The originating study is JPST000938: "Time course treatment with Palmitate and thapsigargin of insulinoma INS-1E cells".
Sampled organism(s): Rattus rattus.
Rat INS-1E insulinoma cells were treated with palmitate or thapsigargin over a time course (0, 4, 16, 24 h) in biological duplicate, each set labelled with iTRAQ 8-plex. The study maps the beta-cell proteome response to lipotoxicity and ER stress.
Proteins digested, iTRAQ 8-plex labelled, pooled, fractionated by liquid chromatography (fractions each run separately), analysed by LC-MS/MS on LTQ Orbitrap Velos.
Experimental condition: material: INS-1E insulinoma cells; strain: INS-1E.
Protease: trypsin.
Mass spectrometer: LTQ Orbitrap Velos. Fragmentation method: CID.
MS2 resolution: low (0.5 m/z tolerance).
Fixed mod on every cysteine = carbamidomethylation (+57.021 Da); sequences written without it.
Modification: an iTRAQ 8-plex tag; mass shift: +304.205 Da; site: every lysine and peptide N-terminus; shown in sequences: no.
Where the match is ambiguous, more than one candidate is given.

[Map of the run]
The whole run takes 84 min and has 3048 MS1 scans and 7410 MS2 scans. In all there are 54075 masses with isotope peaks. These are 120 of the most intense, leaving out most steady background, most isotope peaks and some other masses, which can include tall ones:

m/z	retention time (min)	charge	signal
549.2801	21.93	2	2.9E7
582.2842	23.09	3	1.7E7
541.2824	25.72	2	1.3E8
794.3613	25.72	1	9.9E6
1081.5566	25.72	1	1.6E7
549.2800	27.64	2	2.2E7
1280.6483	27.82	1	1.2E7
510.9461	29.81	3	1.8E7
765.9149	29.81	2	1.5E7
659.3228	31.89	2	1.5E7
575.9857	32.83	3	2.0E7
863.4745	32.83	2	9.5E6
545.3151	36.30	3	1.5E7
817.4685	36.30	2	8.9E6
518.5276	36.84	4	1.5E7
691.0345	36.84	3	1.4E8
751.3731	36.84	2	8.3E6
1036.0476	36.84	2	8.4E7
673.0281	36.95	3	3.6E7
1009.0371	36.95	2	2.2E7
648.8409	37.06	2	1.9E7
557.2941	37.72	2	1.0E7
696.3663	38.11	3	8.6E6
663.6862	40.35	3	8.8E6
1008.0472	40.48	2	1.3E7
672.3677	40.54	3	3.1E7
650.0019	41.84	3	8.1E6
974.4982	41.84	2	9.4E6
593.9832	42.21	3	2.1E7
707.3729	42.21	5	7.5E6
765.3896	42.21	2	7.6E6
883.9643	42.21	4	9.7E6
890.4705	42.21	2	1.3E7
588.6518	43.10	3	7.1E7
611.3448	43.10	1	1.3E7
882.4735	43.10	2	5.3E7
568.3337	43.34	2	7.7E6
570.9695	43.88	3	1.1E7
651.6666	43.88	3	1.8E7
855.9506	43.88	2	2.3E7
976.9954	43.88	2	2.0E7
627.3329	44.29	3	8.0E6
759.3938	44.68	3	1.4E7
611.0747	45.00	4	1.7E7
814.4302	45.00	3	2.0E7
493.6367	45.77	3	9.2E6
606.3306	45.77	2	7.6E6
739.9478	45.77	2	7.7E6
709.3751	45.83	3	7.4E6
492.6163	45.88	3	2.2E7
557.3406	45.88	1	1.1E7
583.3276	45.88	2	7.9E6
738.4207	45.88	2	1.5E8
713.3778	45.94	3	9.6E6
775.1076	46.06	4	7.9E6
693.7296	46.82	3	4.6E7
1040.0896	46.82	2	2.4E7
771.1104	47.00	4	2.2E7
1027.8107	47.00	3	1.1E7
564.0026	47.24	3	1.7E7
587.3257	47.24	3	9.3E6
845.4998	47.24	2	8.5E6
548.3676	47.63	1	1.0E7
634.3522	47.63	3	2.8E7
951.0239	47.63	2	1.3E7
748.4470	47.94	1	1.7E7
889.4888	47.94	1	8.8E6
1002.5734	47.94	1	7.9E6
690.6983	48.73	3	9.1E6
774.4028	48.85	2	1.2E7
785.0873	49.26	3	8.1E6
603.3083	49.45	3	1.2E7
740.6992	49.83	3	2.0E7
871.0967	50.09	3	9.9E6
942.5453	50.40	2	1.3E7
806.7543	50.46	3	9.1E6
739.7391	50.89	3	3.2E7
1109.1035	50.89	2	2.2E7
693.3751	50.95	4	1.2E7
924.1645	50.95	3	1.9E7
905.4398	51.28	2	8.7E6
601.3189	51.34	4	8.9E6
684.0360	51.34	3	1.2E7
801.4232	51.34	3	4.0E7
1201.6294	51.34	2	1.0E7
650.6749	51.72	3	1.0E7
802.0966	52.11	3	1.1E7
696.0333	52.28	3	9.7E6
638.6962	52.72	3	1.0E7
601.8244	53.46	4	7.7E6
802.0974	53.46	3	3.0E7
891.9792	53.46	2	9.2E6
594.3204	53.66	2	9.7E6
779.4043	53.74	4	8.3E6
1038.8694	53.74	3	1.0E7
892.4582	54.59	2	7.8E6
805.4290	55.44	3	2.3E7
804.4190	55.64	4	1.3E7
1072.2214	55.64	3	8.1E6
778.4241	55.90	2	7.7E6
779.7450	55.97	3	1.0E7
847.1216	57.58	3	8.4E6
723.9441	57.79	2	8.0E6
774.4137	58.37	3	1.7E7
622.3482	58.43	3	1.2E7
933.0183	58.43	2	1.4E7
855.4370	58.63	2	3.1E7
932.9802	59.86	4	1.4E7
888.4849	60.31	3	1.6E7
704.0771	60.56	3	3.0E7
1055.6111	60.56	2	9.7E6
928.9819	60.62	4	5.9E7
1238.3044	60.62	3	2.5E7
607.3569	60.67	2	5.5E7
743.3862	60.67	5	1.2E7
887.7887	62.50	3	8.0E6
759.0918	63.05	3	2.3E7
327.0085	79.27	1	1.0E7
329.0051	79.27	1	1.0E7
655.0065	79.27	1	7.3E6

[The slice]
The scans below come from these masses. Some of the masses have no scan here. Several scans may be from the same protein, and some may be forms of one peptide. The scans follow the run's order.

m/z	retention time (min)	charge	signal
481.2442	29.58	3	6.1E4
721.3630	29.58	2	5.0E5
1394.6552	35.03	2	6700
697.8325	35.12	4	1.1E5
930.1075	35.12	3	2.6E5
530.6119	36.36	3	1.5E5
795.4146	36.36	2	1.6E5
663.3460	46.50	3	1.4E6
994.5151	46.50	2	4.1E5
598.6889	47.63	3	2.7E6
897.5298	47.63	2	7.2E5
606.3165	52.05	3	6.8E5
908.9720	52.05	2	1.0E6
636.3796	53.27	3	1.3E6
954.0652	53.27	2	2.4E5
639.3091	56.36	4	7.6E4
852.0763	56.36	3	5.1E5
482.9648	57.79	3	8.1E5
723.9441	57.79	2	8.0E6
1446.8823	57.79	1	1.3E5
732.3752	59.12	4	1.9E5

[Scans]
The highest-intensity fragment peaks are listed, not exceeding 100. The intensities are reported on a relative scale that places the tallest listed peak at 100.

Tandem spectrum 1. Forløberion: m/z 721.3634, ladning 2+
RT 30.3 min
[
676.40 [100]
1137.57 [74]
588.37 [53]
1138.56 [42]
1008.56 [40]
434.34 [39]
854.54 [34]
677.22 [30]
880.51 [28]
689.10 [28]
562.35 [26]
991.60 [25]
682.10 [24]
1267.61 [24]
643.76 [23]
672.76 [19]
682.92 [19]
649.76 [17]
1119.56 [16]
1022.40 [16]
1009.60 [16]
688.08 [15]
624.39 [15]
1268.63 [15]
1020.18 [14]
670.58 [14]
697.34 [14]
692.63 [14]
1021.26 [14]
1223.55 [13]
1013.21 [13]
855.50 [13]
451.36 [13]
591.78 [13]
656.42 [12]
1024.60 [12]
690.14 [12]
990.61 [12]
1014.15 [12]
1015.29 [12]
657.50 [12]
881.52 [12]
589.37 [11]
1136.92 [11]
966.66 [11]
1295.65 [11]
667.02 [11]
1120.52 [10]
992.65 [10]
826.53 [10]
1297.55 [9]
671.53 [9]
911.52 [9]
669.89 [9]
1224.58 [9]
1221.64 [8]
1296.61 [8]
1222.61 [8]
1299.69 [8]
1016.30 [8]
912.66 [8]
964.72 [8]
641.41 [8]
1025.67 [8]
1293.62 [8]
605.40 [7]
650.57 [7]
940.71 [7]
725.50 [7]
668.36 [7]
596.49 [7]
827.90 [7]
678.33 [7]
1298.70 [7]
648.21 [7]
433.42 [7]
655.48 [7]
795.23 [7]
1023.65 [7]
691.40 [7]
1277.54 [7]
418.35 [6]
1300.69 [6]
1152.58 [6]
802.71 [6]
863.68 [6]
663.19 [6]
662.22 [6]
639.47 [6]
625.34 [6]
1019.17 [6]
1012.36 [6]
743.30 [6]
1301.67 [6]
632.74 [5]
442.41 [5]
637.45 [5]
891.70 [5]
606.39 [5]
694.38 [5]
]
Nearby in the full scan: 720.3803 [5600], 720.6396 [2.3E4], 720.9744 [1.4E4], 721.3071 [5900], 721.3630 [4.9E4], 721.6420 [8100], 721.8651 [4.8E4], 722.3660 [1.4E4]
Peak labels:
418.35,y_3
588.37,y_5
880.51,y_7
1008.56,y_8
434.34,b_1
562.35,b_2
725.50,b_3
854.54,b_4
911.52,b_5
1024.60,b_6
1152.58,b_7
1267.61,b_8
826.53,a_4
589.37,y_5 iso1
855.50,b_4 iso1
881.52,y_7 iso1
1009.60,y_8 iso1
1025.67,b_6 iso1
1268.63,b_8 iso1
Candidates, best first:
* EQYEGLQDR (confident)
Protein: Microtubule-actin cross-linking factor 1 (Macf1, D3ZHV2, Rattus norvegicus)

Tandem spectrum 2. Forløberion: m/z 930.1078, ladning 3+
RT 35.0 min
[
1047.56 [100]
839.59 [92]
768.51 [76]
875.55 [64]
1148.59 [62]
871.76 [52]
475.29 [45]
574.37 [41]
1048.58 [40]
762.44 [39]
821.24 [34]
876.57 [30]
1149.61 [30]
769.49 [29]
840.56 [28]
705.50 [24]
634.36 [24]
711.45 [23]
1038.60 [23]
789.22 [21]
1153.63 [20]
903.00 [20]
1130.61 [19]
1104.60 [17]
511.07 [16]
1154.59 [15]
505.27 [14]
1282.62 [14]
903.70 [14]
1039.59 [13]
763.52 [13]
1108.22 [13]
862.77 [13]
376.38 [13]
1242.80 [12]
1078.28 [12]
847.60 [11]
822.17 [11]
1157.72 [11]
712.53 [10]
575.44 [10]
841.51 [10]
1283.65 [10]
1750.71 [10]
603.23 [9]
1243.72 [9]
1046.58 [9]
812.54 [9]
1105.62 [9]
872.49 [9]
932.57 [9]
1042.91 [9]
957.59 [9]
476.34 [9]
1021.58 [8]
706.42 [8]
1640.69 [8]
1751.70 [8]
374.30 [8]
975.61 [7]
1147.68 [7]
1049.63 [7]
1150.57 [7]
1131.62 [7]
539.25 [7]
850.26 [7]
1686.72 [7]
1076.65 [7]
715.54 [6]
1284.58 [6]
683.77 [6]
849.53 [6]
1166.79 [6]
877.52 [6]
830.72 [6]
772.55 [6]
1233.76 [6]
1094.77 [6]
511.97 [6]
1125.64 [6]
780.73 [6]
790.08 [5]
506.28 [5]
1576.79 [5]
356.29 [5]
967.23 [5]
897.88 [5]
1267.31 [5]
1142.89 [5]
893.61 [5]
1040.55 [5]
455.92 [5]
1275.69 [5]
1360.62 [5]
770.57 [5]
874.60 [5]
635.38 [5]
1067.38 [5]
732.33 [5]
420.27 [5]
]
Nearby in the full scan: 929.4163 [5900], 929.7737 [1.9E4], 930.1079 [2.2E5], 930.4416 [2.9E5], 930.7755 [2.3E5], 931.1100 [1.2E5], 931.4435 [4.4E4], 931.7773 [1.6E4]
Peak labels:
374.30,y_3
475.29,y_4
574.37,y_5
711.45,y_6
768.51,y_7
839.59,y_8
420.27,y_8++
455.92,y_9++
1038.60,y_10
1153.63,y_11
1282.62,y_12
715.54,y_13++
772.55,y_14++
1640.69,y_15
821.24,y_15++
871.76,y_16++
957.59,y_18++
1042.91,y_20++
1078.28,y_21++
376.38,b_1
505.27,b_2
634.36,b_3
705.50,b_4
762.44,b_5
875.55,b_6
932.57,b_7
1047.56,b_8
1148.59,b_9
1750.71,b_14
975.61,b_16++
1108.22,b_19++
1157.72,b_20++
893.61,y_9-NH3
1021.58,y_10-NH3
1130.61,b_9-H2O
476.34,y_4 iso1
506.28,b_2 iso1
575.44,y_5 iso1
635.38,b_3 iso1
712.53,y_6 iso1
763.52,b_5 iso1
769.49,y_7 iso1
840.56,y_8 iso1
876.57,b_6 iso1
1048.58,b_8 iso1
1131.62,b_9-H2O iso1
1149.61,b_9 iso1
1154.59,y_11 iso1
1283.65,y_12 iso1
1751.70,b_14 iso1
Candidates, best first:
* AEEAGIGDTPNM(+15.99)EDQAAGHVTQAR (confident)
Protein: Isoform Tau-C of Microtubule-associated protein tau (Mapt, P19332-3, Rattus norvegicus) (or a close relative)

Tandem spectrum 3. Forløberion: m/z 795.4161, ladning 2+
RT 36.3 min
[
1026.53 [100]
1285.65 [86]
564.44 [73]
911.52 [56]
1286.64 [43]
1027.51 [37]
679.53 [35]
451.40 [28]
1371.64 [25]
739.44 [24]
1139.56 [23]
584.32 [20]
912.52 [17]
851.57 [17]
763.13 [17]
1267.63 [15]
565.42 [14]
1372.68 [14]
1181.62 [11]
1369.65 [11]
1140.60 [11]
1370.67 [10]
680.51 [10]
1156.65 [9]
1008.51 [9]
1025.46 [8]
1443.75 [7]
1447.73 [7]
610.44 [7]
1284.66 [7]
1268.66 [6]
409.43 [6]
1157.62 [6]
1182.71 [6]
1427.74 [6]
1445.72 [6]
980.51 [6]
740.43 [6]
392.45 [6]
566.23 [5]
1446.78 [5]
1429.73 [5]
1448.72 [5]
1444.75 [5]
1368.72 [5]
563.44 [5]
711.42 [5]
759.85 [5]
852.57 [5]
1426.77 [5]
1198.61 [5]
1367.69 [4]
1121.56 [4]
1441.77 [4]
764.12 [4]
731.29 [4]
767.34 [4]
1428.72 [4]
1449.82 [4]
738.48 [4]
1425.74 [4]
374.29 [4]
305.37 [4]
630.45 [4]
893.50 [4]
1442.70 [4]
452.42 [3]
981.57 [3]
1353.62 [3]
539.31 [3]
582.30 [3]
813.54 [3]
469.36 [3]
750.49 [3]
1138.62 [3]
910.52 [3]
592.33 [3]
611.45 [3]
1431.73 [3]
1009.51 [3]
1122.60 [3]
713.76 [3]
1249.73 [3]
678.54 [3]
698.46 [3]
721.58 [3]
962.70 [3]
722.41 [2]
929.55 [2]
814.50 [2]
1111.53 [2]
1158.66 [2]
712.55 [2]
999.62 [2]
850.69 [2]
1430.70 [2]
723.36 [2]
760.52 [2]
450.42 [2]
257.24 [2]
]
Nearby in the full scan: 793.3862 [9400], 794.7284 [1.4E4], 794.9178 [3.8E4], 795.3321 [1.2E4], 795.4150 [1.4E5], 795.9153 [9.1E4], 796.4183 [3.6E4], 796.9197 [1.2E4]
Peak labels:
451.40,y_1
564.44,y_2
679.53,y_3
851.57,y_5
980.51,y_6
1198.61,y_7
392.45,b_1
610.44,b_2
739.44,b_3
911.52,b_5
1026.53,b_6
1139.56,b_7
1181.62,y_7-NH3
592.33,b_2-H2O
893.50,b_5-H2O
1008.51,b_6-H2O
1121.56,b_7-H2O
582.30,a_2
711.42,a_3
452.42,y_1 iso1
565.42,y_2 iso1
611.45,b_2 iso1
680.51,y_3 iso1
740.43,b_3 iso1
852.57,y_5 iso1
912.52,b_5 iso1
981.57,y_6 iso1
1009.51,b_6-H2O iso1
1027.51,b_6 iso1
1122.60,b_7-H2O iso1
1140.60,b_7 iso1
1182.71,y_7-NH3 iso1
Candidates, best first:
* SW(+31.99)EGDDIK (probable)
Protein: Rho guanine nucleotide exchange factor 7 (Arhgef7, A0A8I6AP31, Rattus norvegicus)

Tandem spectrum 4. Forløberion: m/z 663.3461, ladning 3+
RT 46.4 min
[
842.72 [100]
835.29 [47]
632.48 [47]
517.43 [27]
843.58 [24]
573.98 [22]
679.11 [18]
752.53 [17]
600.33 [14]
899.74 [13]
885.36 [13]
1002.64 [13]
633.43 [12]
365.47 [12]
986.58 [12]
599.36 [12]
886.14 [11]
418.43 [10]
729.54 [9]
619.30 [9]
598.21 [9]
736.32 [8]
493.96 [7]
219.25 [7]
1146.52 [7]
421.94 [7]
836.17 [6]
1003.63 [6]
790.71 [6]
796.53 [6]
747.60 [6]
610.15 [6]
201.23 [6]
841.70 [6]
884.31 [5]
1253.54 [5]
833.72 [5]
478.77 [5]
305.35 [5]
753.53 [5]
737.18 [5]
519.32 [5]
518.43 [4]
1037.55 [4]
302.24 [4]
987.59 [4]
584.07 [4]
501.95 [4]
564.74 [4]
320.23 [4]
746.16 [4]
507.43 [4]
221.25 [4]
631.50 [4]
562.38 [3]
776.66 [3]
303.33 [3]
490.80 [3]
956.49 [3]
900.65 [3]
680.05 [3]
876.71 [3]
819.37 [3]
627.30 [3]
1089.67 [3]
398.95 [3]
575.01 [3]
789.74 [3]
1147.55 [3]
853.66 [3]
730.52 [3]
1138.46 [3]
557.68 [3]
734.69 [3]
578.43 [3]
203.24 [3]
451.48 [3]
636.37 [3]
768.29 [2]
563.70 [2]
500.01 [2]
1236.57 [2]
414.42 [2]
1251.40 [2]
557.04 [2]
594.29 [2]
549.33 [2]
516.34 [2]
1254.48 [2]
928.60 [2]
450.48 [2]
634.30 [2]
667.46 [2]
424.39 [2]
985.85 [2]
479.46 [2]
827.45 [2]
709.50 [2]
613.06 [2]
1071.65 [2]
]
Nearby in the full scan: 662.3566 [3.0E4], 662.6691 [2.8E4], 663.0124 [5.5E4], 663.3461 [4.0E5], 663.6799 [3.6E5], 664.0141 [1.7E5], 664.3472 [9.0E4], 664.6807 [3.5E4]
Peak labels:
320.23,y_3
752.53,y_4
986.58,y_6
493.96,y_6++
1146.52,y_7
573.98,y_7++
679.11,y_9++
736.32,y_10++
418.43,b_1
517.43,b_2
632.48,b_3
729.54,b_4
365.47,b_4++
842.72,b_5
1002.64,b_6
1089.67,b_7
619.30,b_8++
835.29,b_9++
899.74,b_10++
518.43,b_2 iso1
633.43,b_3 iso1
730.52,b_4 iso1
753.53,y_4 iso1
843.58,b_5 iso1
987.59,y_6 iso1
1003.63,b_6 iso1
1147.55,y_7 iso1
Candidates, best first:
* LVDPLCSM(+15.99)KEGD (confident)
Protein: Glucosamine-6-phosphate isomerase (Gnpda2, F7FL82, Rattus norvegicus)

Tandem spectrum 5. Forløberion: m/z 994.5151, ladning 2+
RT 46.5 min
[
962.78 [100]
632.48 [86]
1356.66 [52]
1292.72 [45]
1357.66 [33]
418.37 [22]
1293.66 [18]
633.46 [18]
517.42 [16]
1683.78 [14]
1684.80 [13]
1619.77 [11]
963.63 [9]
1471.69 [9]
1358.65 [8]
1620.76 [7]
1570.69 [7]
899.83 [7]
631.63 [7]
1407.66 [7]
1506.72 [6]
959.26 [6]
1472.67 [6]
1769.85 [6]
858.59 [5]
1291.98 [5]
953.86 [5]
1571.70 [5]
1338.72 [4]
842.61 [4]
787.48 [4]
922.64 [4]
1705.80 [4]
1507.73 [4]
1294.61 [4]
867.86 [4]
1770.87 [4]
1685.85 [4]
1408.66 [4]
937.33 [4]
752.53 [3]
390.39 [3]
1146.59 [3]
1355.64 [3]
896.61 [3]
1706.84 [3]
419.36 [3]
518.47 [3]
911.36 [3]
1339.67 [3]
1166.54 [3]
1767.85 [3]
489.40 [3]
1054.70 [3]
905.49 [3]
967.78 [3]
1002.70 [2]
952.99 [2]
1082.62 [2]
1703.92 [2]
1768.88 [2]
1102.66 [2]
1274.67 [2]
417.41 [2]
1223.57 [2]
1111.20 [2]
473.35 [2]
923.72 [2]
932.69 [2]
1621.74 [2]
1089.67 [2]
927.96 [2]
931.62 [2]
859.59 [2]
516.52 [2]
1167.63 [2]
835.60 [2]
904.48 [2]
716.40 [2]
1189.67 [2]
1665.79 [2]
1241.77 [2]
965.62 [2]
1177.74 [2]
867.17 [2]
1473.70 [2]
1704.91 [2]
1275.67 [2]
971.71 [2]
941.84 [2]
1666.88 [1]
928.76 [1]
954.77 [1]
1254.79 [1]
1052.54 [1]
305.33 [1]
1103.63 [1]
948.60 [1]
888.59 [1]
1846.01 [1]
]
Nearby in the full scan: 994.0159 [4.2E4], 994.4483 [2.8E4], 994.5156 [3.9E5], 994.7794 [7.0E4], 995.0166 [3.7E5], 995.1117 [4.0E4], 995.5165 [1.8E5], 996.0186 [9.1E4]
The same neutral mass as scan 4, at another charge and at about the same time. Recurring here: that scan's b_1, b_2, b_3, b_5, b_6, b_7, y_4 and y_7.
Peak labels:
752.53,y_4
1146.59,y_7
1356.66,y_9
1471.69,y_10
1570.69,y_11
418.37,b_1
517.42,b_2
632.48,b_3
842.61,b_5
1002.70,b_6
1089.67,b_7
1338.72,y_9-H2O
390.39,a_1
489.40,a_2
419.36,b_1 iso1
518.47,b_2 iso1
633.46,b_3 iso1
1357.66,y_9 iso1
1472.67,y_10 iso1
1571.70,y_11 iso1
Candidates, best first:
* LVDPLCSM(+15.99)KEGD (confident)
Protein: Glucosamine-6-phosphate isomerase (Gnpda2, F7FL82, Rattus norvegicus)

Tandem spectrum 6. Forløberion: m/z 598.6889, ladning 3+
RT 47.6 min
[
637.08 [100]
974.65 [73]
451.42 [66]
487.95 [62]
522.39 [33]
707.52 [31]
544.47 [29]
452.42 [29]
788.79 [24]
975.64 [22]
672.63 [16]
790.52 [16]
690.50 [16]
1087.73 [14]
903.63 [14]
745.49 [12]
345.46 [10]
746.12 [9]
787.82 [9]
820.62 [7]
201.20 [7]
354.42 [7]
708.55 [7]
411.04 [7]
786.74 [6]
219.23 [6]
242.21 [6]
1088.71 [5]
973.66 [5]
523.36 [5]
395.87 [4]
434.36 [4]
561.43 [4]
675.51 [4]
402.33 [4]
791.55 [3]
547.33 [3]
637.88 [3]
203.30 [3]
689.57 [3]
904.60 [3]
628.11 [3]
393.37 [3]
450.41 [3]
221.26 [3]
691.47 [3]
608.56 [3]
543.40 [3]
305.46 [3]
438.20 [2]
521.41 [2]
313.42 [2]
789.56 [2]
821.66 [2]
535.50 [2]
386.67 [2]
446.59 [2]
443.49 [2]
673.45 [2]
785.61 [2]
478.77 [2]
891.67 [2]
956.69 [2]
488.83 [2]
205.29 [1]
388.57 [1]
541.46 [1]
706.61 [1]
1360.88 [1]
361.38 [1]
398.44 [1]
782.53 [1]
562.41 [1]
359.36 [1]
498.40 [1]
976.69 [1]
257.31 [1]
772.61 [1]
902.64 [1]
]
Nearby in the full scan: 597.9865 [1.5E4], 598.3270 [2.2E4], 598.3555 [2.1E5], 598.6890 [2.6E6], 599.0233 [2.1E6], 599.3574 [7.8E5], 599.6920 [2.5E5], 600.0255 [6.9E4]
Peak labels:
451.42,y_1
522.39,y_2
707.52,y_4
354.42,y_4++
820.62,y_5
411.04,y_5++
891.67,y_6
1360.88,y_10
547.33,b_2
675.51,b_3
790.52,b_4
903.63,b_5
974.65,b_6
487.95,b_6++
1087.73,b_7
544.47,b_7++
608.56,b_8++
637.08,b_9++
672.63,b_10++
561.43,y_3-H2O
689.57,y_4-H2O
690.50,y_4-NH3
628.11,b_9-H2O++
523.36,y_2 iso1
562.41,y_3-H2O iso1
691.47,y_4-NH3 iso1
708.55,y_4 iso1
791.55,b_4 iso1
821.66,y_5 iso1
904.60,b_5 iso1
975.64,b_6 iso1
1088.71,b_7 iso1
Candidates, best first:
* ELQDLALQGAK (confident)
Protein: Chromogranin-A (Chga, P10354, Rattus norvegicus)

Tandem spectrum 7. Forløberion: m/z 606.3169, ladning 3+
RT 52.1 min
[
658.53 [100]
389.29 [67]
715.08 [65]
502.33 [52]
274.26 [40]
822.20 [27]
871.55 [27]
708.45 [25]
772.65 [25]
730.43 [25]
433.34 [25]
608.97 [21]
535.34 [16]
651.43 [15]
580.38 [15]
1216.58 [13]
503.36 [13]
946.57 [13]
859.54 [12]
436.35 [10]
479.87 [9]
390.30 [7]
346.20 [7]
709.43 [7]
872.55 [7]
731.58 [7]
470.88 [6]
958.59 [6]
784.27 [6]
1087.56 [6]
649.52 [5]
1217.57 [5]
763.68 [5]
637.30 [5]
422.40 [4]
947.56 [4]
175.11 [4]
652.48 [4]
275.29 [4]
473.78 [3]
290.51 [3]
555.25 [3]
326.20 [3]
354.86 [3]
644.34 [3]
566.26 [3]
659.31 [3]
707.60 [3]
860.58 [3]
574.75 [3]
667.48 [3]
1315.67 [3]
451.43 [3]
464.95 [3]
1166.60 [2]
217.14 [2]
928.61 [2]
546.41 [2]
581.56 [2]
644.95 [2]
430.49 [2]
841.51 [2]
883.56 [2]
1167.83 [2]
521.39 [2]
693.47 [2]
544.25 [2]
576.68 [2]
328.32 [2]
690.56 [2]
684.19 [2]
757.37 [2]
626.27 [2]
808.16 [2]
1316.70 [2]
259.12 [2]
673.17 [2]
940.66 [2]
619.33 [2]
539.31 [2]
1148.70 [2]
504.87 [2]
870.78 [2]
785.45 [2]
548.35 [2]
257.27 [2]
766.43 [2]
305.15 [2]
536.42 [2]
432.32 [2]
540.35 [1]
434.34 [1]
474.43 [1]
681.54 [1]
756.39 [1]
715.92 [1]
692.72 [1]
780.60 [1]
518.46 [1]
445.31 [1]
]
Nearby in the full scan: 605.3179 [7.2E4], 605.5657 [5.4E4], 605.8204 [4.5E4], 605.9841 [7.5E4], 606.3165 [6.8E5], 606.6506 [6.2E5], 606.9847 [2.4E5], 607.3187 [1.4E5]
Peak labels:
175.11,y_1
274.26,y_2
389.29,y_3
502.33,y_4
730.43,y_6
859.54,y_7
430.49,y_7++
946.57,y_8
473.78,y_8++
555.25,y_9++
1166.60,y_10
433.34,b_1
580.38,b_2
651.43,b_3
708.45,b_4
871.55,b_5
436.35,b_5++
958.59,b_6
479.87,b_6++
1087.56,b_7
1216.58,b_8
608.97,b_8++
1315.67,b_9
658.53,b_9++
715.08,b_10++
772.65,b_11++
822.20,b_12++
841.51,y_7-H2O
470.88,b_6-H2O++
535.34,b_7-H2O++
649.52,b_9-H2O++
390.30,y_3 iso1
434.34,b_1 iso1
503.36,y_4 iso1
581.56,b_2 iso1
652.48,b_3 iso1
709.43,b_4 iso1
731.58,y_6 iso1
860.58,y_7 iso1
872.55,b_5 iso1
947.56,y_8 iso1
1217.57,b_8 iso1
1316.70,b_9 iso1
Candidates, best first:
* QFAGYSEEVLDVR (confident)
Protein: Transducin beta-like protein 3 (Tbl3, Q5U2W5, Rattus norvegicus)

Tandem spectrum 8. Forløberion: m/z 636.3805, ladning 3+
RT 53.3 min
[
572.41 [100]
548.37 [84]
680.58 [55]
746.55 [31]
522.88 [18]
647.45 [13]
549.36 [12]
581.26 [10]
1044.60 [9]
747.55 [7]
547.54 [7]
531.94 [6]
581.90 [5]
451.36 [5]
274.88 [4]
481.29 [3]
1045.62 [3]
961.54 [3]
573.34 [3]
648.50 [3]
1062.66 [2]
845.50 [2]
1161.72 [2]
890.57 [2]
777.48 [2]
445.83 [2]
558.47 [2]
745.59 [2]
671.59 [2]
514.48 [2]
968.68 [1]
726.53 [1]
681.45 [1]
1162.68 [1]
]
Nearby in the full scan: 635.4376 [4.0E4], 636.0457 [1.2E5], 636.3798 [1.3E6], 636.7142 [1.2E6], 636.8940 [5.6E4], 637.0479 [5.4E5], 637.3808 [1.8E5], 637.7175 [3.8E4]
Peak labels:
451.36,y_1
548.37,y_2
274.88,y_2++
647.45,y_3
746.55,y_4
845.50,y_5
777.48,b_4
890.57,b_5
961.54,b_6
481.29,b_6++
1062.66,b_7
531.94,b_7++
1161.72,b_8
581.26,b_8++
680.58,b_10++
1044.60,b_7-H2O
522.88,b_7-H2O++
572.41,b_8-H2O++
549.36,y_2 iso1
747.55,y_4 iso1
1045.62,b_7-H2O iso1
1162.68,b_8 iso1
Candidates, best first:
* DVEEIATVVVPK (confident)
Protein: Protein LLP homolog (Llph, F7FF98, Rattus norvegicus)

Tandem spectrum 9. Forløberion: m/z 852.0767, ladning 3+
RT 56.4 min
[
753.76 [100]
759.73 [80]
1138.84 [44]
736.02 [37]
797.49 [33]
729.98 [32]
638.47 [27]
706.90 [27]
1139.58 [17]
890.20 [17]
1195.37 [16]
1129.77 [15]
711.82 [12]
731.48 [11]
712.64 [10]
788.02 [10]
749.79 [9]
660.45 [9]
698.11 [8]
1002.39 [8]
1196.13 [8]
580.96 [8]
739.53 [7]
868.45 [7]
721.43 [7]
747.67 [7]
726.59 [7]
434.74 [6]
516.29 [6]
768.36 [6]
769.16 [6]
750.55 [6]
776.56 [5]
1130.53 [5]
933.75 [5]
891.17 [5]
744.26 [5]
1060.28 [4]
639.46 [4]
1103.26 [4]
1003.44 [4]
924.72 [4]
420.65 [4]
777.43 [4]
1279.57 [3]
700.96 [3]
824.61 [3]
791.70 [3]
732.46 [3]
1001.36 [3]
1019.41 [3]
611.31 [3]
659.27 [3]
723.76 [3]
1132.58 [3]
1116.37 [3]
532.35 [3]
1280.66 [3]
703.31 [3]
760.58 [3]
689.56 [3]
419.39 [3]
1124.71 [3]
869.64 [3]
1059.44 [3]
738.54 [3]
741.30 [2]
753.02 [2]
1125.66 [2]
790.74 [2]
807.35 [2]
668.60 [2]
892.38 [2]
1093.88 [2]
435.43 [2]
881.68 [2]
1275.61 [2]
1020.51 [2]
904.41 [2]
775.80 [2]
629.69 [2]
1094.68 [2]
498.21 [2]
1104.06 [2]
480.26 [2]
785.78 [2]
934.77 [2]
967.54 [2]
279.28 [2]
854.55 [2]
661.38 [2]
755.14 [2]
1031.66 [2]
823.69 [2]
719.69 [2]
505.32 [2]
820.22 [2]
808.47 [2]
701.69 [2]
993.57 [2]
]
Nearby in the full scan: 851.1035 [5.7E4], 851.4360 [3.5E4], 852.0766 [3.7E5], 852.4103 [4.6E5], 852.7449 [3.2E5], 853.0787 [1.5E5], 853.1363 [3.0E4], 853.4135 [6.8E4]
Peak labels:
1019.41,y_9
1132.58,y_10
1279.57,y_11
698.11,y_12++
532.35,b_2
660.45,b_3
731.48,b_4
868.45,b_5
1275.61,b_8
638.47,b_8++
711.82,b_9++
890.20,b_12++
736.02,b_16+++
1138.84,b_17++
1195.37,b_18++
797.49,b_18+++
1129.77,b_17-H2O++
706.90,b_15+++ or y_18-H2O+++
759.73,b_17+++ or b_10-H2O++
1002.39,b_14++ or y_9-NH3
661.38,b_3 iso1
732.46,b_4 iso1
869.64,b_5 iso1
1020.51,y_9 iso1
1280.66,y_11 iso1
Candidates, best first:
* NLQAHYEDFLQDSHDSALF (confident)
Protein: Microtubule-actin cross-linking factor 1 (Macf1, D3ZHV2, Rattus norvegicus)

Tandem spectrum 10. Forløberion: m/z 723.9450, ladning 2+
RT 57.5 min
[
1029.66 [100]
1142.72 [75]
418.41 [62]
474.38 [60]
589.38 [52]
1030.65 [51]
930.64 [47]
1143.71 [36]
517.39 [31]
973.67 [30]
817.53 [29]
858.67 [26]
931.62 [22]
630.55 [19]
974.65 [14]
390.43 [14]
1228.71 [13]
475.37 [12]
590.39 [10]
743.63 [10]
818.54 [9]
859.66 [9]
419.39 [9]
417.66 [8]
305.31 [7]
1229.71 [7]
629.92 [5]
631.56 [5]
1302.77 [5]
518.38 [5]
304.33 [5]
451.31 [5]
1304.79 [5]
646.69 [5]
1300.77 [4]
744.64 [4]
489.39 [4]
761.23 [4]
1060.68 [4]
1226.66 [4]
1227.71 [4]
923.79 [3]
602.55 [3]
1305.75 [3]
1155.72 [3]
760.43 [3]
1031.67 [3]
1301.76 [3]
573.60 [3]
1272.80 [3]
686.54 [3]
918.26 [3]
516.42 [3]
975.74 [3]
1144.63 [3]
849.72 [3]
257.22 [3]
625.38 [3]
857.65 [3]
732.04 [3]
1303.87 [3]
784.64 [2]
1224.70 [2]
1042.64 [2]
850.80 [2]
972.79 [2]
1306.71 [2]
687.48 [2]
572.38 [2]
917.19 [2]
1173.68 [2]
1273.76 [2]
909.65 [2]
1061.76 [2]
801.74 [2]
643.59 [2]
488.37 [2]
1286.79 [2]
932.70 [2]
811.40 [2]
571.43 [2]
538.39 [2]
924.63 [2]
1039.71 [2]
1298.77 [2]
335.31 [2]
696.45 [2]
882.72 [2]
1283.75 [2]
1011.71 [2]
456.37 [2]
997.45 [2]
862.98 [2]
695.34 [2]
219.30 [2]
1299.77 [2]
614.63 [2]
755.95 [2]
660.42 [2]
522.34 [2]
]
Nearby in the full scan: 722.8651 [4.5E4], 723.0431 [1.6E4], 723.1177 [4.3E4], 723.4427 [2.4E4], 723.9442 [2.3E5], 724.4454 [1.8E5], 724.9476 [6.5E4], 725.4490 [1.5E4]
Peak labels:
474.38,y_4
589.38,y_5
817.53,y_7
930.64,y_8
1029.66,y_9
418.41,b_1
517.39,b_2
630.55,b_3
743.63,b_4
858.67,b_5
973.67,b_6
1060.68,b_7
1173.68,b_8
1272.80,b_9
257.22,y_2-NH3
571.43,y_5-H2O
572.38,y_5-NH3
1011.71,y_9-H2O
1042.64,b_7-H2O
1155.72,b_8-H2O
390.43,a_1
489.39,a_2
602.55,a_3
419.39,b_1 iso1
475.37,y_4 iso1
518.38,b_2 iso1
590.39,y_5 iso1
631.56,b_3 iso1
744.64,b_4 iso1
818.54,y_7 iso1
859.66,b_5 iso1
931.62,y_8 iso1
974.65,b_6 iso1
1030.65,y_9 iso1
1061.76,b_7 iso1
1273.76,b_9 iso1
Candidates, best first:
* IVLIDDSIVR (confident)
Protein: Amidophosphoribosyltransferase (Ppat, P35433, Rattus norvegicus)

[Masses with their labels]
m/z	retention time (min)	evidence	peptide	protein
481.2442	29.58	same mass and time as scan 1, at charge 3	EQYEGLQDR	Macf1
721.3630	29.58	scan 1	EQYEGLQDR	Macf1
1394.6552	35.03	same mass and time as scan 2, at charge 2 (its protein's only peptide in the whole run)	AEEAGIGDTPNM(+15.99)EDQAAGHVTQAR	Mapt (or a close relative) (rests on one peptide)
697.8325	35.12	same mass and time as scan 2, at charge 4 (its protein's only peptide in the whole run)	AEEAGIGDTPNM(+15.99)EDQAAGHVTQAR	Mapt (or a close relative) (rests on one peptide)
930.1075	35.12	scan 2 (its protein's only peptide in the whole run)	AEEAGIGDTPNM(+15.99)EDQAAGHVTQAR	Mapt (or a close relative) (rests on one peptide)
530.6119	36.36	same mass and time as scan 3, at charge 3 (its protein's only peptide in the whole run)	SW(+31.99)EGDDIK	Arhgef7 (rests on one peptide)
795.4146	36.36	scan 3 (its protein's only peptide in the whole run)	SW(+31.99)EGDDIK	Arhgef7 (rests on one peptide)
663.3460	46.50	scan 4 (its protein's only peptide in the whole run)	LVDPLCSM(+15.99)KEGD	Gnpda2 (rests on one peptide)
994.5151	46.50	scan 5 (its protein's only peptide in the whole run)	LVDPLCSM(+15.99)KEGD	Gnpda2 (rests on one peptide)
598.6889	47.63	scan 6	ELQDLALQGAK	Chga
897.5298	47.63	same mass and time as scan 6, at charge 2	ELQDLALQGAK	Chga
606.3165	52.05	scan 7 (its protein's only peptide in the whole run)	QFAGYSEEVLDVR	Tbl3 (rests on one peptide)
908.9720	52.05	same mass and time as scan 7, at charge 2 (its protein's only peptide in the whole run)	QFAGYSEEVLDVR	Tbl3 (rests on one peptide)
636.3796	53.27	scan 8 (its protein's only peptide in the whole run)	DVEEIATVVVPK	Llph (rests on one peptide)
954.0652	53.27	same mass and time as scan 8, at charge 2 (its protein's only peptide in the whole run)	DVEEIATVVVPK	Llph (rests on one peptide)
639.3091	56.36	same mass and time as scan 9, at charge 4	NLQAHYEDFLQDSHDSALF	Macf1
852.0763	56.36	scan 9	NLQAHYEDFLQDSHDSALF	Macf1
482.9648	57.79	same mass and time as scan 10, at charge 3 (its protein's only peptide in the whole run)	IVLIDDSIVR	Ppat (rests on one peptide)
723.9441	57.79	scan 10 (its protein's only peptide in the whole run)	IVLIDDSIVR	Ppat (rests on one peptide)
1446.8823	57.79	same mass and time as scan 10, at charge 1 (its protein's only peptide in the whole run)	IVLIDDSIVR	Ppat (rests on one peptide)
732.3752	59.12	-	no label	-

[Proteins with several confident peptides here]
- Scans 1 and 9: 2 peptides of Microtubule-actin cross-linking factor 1 (Macf1, D3ZHV2, Rattus norvegicus). These scans cover residues 992-1010 and 1641-1649 of its 5430 residues.